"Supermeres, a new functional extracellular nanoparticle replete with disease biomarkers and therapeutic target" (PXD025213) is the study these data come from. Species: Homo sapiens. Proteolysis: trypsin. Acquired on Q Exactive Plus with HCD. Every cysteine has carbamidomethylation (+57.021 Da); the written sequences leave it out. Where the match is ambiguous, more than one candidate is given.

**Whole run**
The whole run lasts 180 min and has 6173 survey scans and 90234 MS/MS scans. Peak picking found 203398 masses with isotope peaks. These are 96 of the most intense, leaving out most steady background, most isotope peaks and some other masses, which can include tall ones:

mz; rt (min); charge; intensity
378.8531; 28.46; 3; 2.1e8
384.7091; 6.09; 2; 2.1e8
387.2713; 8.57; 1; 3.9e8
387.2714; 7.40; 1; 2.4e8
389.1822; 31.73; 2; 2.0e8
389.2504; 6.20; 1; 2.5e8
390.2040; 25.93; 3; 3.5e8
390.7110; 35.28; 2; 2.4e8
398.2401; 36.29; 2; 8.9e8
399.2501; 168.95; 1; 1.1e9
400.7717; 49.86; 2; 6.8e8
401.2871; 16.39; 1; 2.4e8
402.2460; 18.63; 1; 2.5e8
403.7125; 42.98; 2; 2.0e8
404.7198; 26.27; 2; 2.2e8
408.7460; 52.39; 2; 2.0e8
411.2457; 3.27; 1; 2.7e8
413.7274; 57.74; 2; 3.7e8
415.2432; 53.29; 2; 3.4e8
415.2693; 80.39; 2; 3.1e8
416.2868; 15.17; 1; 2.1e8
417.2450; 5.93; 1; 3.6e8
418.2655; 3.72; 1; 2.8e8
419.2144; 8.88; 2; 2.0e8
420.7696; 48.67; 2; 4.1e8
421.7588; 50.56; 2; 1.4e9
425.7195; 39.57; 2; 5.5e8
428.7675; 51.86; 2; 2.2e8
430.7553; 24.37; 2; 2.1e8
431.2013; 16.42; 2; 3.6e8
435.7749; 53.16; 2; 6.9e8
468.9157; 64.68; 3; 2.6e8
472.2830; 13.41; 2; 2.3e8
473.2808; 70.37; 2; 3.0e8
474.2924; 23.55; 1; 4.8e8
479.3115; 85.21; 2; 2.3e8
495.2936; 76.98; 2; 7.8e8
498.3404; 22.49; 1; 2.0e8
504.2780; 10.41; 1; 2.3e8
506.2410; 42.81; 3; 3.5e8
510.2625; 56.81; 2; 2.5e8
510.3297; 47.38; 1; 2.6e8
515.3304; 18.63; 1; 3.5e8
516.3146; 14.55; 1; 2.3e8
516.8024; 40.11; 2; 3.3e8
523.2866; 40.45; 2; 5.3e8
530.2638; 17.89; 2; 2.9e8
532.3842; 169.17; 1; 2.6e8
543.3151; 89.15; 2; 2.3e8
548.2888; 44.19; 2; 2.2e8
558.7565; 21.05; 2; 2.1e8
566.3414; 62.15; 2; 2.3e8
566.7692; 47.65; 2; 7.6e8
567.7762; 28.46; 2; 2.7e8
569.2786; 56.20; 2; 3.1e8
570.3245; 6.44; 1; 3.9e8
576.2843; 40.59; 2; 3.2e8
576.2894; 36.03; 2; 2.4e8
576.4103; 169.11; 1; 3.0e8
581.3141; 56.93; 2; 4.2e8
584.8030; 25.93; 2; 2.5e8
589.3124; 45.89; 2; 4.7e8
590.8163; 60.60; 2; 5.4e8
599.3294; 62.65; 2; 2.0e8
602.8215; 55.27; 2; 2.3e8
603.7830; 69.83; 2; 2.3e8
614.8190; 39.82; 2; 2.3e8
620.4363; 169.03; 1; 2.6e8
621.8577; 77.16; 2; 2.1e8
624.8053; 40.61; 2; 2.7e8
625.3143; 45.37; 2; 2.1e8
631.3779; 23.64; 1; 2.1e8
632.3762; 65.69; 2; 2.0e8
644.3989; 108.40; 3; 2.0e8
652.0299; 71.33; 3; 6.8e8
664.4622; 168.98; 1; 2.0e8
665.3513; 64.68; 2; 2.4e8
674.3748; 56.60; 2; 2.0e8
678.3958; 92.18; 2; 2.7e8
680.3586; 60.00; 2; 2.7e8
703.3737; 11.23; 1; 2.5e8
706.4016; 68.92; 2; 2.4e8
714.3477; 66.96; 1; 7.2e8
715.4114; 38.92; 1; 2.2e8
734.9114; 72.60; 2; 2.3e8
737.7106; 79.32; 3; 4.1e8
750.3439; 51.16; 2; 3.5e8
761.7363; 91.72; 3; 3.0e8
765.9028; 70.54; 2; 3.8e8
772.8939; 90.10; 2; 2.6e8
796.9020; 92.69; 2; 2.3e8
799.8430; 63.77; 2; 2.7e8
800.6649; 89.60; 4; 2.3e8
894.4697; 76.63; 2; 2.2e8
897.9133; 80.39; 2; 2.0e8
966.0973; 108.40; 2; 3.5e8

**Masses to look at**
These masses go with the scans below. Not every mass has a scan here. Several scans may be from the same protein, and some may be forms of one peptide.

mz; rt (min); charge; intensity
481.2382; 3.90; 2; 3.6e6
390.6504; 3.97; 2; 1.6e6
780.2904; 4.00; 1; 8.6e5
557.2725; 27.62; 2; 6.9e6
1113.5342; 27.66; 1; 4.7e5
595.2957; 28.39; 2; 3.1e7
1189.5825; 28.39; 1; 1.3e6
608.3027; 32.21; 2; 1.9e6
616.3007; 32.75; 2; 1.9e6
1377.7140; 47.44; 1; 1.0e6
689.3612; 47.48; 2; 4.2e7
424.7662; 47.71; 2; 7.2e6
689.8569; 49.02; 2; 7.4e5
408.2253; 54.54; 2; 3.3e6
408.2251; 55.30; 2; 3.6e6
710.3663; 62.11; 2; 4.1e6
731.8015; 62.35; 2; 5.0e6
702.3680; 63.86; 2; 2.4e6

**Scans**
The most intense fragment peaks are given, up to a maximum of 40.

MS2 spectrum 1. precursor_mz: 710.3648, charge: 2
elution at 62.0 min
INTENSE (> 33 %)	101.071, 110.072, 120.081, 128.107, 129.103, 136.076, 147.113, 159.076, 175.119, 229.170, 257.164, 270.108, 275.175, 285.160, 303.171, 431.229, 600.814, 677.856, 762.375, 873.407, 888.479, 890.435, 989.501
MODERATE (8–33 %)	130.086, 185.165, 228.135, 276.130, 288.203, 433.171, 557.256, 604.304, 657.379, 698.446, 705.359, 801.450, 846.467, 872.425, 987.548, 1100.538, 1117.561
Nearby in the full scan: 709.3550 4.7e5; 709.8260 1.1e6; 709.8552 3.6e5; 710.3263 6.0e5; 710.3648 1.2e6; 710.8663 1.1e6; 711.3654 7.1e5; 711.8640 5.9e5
Rank 1: [Acetyl]-LFQVQGTGANNTK - leaning
From: Villin-1 (VIL1, P09327), if the peptide is right
Explained peaks: 101.071: imm(Q) | 120.081: imm(F) | 128.107: a1 | 129.103: y1-H2O | 130.086: y1-NH3 | 147.113: y1 | 159.076: int GT | 228.135: int QV | 275.175: a2 | 285.160: b2-H2O | 303.171: b2 | 431.229: b3 | 604.304: y6 | 705.359: y7 | 762.375: y8 | 872.425: y9-H2O | 873.407: y9-NH3 | 890.435: y9 | 989.501: y10 | 1100.538: y11-NH3 | 1117.561: y11

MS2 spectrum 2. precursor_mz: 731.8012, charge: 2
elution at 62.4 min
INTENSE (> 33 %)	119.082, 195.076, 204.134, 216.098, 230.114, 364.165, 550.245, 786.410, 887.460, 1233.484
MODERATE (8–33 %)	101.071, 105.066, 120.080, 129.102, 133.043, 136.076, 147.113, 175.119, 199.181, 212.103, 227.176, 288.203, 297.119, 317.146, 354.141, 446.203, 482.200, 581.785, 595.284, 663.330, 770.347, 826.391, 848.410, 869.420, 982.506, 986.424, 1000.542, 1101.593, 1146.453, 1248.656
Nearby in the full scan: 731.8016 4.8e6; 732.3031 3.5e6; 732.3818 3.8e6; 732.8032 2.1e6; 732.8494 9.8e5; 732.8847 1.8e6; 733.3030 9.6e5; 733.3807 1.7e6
Rank 1: TQSCCYLWCGK - confident
From: Villin-1 (VIL1, P09327)
Explained peaks: 101.071: imm(Q) | 129.102: y1-H2O | 133.043: imm(C(cam)) | 136.076: imm(Y) | 147.113: y1 | 204.134: y2 | 212.103: b2-H2O | 216.098: int QS | 230.114: b2 | 317.146: b3 | 364.165: y3 | 550.245: y4 | 663.330: y5 | 826.391: y6 | 986.424: y7 | 1146.453: y8 | 1233.484: y9

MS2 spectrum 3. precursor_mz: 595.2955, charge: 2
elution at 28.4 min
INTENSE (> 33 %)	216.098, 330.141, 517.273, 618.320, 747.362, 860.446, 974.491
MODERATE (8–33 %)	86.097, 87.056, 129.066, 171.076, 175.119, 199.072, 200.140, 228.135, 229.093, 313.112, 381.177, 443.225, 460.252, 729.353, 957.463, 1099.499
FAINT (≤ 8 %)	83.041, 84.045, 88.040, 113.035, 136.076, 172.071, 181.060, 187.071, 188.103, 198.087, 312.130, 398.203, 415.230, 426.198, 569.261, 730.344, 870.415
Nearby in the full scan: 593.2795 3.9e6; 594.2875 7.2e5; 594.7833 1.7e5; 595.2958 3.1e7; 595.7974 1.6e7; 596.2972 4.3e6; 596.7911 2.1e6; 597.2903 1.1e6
Rank 1: TNNLETGPSTR - confident
From: Villin-1 (VIL1, P09327)
Explained peaks: 84.045: imm(E-H2O) | 86.097: imm(L/I) | 87.056: imm(N) | 175.119: y1 | 188.103: a2 | 198.087: b2-H2O | 199.072: b2-NH3 | 200.140: int NL-CO | 216.098: b2 | 228.135: int NL | 229.093: int NN | 312.130: b3-H2O | 313.112: b3-NH3 | 330.141: b3 | 415.230: a4 | 426.198: b4-NH3 | 443.225: b4 | 460.252: y4 | 517.273: y5 | 618.320: y6 | 729.353: y7-H2O | 730.344: b7 | 747.362: y7 | 860.446: y8 | 957.463: y9-NH3 | 974.491: y9

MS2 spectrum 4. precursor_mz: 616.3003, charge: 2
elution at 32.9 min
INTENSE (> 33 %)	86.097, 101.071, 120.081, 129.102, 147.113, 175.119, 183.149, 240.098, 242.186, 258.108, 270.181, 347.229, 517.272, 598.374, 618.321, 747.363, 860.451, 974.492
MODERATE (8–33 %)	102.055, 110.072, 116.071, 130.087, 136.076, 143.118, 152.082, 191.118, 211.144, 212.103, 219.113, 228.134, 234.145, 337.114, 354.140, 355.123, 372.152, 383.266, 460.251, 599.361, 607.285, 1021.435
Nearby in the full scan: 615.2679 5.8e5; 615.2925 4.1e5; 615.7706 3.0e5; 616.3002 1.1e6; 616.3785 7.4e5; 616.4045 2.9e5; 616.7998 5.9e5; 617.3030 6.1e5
Relative to scan 3, the neutral mass is about 42.01 Da heavier. The peaks in common include that scan's y1, y4, y5, y6, y7, y8 and y9. Shifted by that mass: scan 3's b2 to 258.108, b3 to 372.152.
Rank 1: [Acetyl]-TNNLETGPSTR - leaning
From: Villin-1 (VIL1, P09327), if the peptide is right
Explained peaks: 86.097: imm(L/I) | 102.055: imm(E) | 116.071: a1 | 175.119: y1 | 228.134: int NL | 240.098: b2-H2O | 258.108: b2 | 354.140: b3-H2O | 355.123: b3-NH3 | 372.152: b3 | 460.251: y4 | 517.272: y5 | 618.321: y6 | 747.363: y7 | 860.451: y8 | 974.492: y9

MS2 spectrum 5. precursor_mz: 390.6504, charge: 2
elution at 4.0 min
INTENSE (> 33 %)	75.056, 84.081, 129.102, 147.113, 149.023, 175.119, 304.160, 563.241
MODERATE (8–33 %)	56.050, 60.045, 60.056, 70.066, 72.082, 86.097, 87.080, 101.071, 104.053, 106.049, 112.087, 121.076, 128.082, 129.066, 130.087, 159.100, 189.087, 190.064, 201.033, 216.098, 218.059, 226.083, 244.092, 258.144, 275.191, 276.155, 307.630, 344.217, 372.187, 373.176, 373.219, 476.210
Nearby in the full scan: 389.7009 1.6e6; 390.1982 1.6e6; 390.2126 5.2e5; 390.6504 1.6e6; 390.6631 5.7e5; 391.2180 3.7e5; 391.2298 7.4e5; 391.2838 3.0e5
Rank 1: GCSGDER - fairly confident
From: Villin-1 (VIL1, P09327)
Explained peaks: 60.045: imm(S) | 112.087: imm(R-NH3) | 175.119: y1 | 190.064: a2 | 218.059: b2 | 304.160: y2 | 476.210: y4 | 563.241: y5

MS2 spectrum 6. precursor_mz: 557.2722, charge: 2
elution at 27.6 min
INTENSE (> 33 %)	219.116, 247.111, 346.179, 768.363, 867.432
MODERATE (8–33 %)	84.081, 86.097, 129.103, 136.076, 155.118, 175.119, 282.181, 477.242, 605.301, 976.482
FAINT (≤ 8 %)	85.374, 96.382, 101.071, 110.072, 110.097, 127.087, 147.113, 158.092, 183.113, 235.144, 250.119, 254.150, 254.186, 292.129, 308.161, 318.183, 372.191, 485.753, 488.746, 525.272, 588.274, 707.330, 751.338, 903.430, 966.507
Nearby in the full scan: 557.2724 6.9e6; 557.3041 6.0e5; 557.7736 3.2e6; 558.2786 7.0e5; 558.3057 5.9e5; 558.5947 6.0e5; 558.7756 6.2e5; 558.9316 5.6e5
Rank 1: M[Oxidation]VVYQGGTSR - confident
From: Villin-1 (VIL1, P09327)
Explained peaks: 101.071: imm(Q) | 136.076: imm(Y) | 158.092: y1-NH3 | 175.119: y1 | 183.113: b2-CH4SO | 219.116: a2 | 247.111: b2 | 282.181: b3-CH4SO | 292.129: int YQ | 318.183: a3 | 346.179: b3 | 477.242: y5 | 525.272: precursor-CH4SO^2 | 588.274: y6-NH3 | 605.301: y6 | 751.338: b7 | 768.363: y7 | 867.432: y8 | 966.507: y9

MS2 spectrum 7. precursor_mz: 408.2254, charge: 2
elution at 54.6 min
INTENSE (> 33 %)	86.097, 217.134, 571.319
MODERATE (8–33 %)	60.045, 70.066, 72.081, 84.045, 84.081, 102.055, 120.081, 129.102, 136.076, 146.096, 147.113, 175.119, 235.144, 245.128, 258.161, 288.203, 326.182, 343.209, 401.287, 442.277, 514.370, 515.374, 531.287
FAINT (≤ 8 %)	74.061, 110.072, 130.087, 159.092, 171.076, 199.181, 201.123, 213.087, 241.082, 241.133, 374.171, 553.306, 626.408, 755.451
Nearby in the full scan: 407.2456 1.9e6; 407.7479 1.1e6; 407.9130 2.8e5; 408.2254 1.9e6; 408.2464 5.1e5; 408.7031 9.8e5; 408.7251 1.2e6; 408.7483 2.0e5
Rank 1: [Delta:H(2)C(2)]-AFEVPAR - leaning
From: Villin-1 (VIL1, P09327), if the peptide is right
Explained peaks: 70.066: imm(P) | 72.081: imm(V) | 84.045: imm(E-H2O) | 102.055: imm(E) | 120.081: imm(F) | 175.119: y1 | 217.134: a2 | 245.128: b2 | 326.182: y3-NH3 | 343.209: y3 | 374.171: b3 | 442.277: y4 | 553.306: y5-H2O | 571.319: y5

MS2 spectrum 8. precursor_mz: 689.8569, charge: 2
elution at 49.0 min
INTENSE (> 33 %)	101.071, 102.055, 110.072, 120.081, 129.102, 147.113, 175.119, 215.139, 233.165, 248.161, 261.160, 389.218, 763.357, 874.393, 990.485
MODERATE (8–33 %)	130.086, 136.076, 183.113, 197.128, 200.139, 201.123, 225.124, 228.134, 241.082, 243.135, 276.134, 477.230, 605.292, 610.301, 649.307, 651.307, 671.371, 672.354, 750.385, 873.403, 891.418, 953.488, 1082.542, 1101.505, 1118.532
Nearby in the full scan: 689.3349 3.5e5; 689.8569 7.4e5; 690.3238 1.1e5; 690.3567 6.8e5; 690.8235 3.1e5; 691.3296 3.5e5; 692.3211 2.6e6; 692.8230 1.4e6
Rank 1: LFQVQGTGANN[Deamidated]TK - fairly confident or LFQVQGTGAN[Deamidated]NTK - doubtful
From: Villin-1 (VIL1, P09327)
Explained peaks (top candidate): 101.071: imm(Q) | 120.081: imm(F) | 129.102: y1-H2O | 130.086: y1-NH3 | 147.113: y1 | 200.139: int QV-CO | 228.134: int QV | 233.165: a2 | 248.161: y2 | 261.160: b2 | 276.134: int FQ | 389.218: b3 | 477.230: y4 | 605.292: y6 | 763.357: y8 | 873.403: y9-H2O | 874.393: y9-NH3 | 891.418: y9 | 990.485: y10

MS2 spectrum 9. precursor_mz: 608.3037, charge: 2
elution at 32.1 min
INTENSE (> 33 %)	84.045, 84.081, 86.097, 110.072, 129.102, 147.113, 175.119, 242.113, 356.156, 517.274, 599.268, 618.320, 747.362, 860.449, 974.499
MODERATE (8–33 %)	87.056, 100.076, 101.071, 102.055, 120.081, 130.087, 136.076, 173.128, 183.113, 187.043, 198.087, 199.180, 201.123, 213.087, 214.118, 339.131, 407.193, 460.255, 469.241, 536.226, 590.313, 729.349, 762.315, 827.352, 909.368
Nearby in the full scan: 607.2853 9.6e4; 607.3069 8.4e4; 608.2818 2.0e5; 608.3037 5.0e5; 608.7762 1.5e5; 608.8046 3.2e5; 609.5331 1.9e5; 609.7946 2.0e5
Against scan 3, the neutral mass is about 26.02 Da heavier. The peaks in common include that scan's y1, y4, y5, y6, y7, y8 and y9. Moved by the same mass: that scan's b2 to 242.113, b3 to 356.156, b4 to 469.241.
Rank 1: [Delta:H(2)C(2)]-TNNLETGPSTR - leaning
From: Villin-1 (VIL1, P09327), if the peptide is right
Explained peaks: 84.045: imm(E-H2O) | 86.097: imm(L/I) | 87.056: imm(N) | 100.076: a1 | 102.055: imm(E) | 175.119: y1 | 214.118: a2 | 242.113: b2 | 339.131: b3-NH3 | 356.156: b3 | 460.255: y4 | 469.241: b4 | 517.274: y5 | 618.320: y6 | 729.349: y7-H2O | 747.362: y7 | 860.449: y8 | 974.499: y9

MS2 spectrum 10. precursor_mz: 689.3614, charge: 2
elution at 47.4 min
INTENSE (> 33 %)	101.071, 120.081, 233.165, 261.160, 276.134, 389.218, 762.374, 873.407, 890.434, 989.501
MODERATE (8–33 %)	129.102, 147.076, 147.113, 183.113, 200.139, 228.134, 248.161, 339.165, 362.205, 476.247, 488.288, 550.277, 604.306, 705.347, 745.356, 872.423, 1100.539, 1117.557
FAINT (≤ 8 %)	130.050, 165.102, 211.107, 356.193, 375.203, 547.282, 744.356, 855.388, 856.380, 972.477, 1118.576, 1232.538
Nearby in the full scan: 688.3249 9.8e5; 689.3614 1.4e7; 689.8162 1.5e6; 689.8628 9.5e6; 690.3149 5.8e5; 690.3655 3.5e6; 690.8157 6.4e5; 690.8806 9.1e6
Compared with scan 8, this peptide measures about 0.99 Da lighter. The peaks in common include scan 8's b2, b3, y1 and y2. Shifted by that mass: scan 8's y4 to 476.247, y6 to 604.306, y8 to 762.374, y9 to 890.434, y10 to 989.501.
Rank 1: LFQVQGTGANNTK - confident
From: Villin-1 (VIL1, P09327)
Explained peaks: 101.071: imm(Q) | 120.081: imm(F) | 129.102: y1-H2O | 147.113: y1 | 200.139: int QV-CO | 228.134: int QV | 233.165: a2 | 248.161: y2 | 261.160: b2 | 276.134: int FQ | 356.193: int QVQ | 362.205: y3 | 375.203: int FQV | 389.218: b3 | 476.247: y4 | 488.288: b4 | 547.282: y5 | 550.277: y11-H2O^2 | 604.306: y6 | 705.347: y7 | 744.356: y8-H2O | 762.374: y8 | 872.423: y9-H2O | 873.407: y9-NH3 | 890.434: y9 | 972.477: y10-NH3 | 989.501: y10 | 1100.539: y11-NH3 | 1117.557: y11

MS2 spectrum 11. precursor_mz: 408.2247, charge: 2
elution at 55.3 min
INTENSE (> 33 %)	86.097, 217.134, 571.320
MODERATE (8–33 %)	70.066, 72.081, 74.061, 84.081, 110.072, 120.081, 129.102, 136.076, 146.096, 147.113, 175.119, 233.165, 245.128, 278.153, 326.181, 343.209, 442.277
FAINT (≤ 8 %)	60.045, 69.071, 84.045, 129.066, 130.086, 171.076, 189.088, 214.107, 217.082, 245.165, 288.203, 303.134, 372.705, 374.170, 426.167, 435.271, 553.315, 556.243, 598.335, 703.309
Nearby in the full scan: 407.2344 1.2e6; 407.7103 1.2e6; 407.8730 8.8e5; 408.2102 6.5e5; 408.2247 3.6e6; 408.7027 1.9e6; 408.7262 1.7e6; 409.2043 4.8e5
Rank 1: [Delta:H(2)C(2)]-AFEVPAR - leaning
From: Villin-1 (VIL1, P09327), if the peptide is right
Explained peaks: 70.066: imm(P) | 72.081: imm(V) | 84.045: imm(E-H2O) | 120.081: imm(F) | 175.119: y1 | 217.134: a2 | 245.128: b2 | 326.181: y3-NH3 | 343.209: y3 | 374.170: b3 | 442.277: y4 | 571.320: y5

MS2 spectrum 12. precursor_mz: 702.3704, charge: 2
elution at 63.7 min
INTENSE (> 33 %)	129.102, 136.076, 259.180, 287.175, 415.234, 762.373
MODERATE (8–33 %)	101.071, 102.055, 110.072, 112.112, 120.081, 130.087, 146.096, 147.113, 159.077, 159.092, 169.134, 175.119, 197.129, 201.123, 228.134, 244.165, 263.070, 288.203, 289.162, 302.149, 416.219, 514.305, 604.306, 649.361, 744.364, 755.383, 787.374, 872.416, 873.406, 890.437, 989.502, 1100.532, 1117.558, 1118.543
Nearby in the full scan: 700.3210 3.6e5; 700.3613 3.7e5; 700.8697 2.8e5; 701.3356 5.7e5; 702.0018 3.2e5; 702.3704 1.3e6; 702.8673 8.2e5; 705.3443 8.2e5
Against scan 10, this peptide measures about 26.02 Da heavier. The peaks in common include scan 10's y1, y6, y8, y9, y10 and y11. Shifted by that mass: that scan's b2 to 287.175, b3 to 415.234, b4 to 514.305.
Rank 1: [Delta:H(2)C(2)]-LFQVQGTGANNTK - leaning
From: Villin-1 (VIL1, P09327), if the peptide is right
Explained peaks: 101.071: imm(Q) | 112.112: a1 | 120.081: imm(F) | 129.102: y1-H2O | 130.087: y1-NH3 | 147.113: y1 | 159.077: int GT | 228.134: int QV | 259.180: a2 | 287.175: b2 | 415.234: b3 | 514.305: b4 | 604.306: y6 | 744.364: y8-H2O | 762.373: y8 | 872.416: y9-H2O | 873.406: y9-NH3 | 890.437: y9 | 989.502: y10 | 1100.532: y11-NH3 | 1117.558: y11

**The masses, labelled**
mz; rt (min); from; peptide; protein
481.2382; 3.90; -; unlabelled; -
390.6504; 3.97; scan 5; GCSGDER; VIL1
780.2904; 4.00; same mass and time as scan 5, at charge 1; GCSGDER; VIL1
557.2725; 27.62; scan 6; M[Oxidation]VVYQGGTSR; VIL1
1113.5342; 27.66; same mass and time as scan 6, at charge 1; M[Oxidation]VVYQGGTSR; VIL1
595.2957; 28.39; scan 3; TNNLETGPSTR; VIL1
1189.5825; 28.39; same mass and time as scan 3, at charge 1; TNNLETGPSTR; VIL1
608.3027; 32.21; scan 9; [Delta:H(2)C(2)]-TNNLETGPSTR (uncertain); VIL1, if the peptide is right
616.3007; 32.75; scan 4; [Acetyl]-TNNLETGPSTR (uncertain); VIL1, if the peptide is right
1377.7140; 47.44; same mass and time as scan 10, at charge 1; LFQVQGTGANNTK; VIL1
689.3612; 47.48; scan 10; LFQVQGTGANNTK; VIL1
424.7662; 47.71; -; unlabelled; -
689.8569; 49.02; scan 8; LFQVQGTGANN[Deamidated]TK (site uncertain); VIL1
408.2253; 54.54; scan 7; [Delta:H(2)C(2)]-AFEVPAR (uncertain); VIL1, if the peptide is right
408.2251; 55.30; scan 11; [Delta:H(2)C(2)]-AFEVPAR (uncertain); VIL1, if the peptide is right
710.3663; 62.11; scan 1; [Acetyl]-LFQVQGTGANNTK (uncertain); VIL1, if the peptide is right
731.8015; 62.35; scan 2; TQSCCYLWCGK; VIL1
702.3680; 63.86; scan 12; [Delta:H(2)C(2)]-LFQVQGTGANNTK (uncertain); VIL1, if the peptide is right

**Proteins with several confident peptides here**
- Scans 2, 3, 5, 6, 8 and 10: 5 peptides of Villin-1 (VIL1, P09327). These scans cover residues 496-529 and 550-567 of its 827 residues. Scans 1, 4, 7, 9, 11 and 12 may belong here too.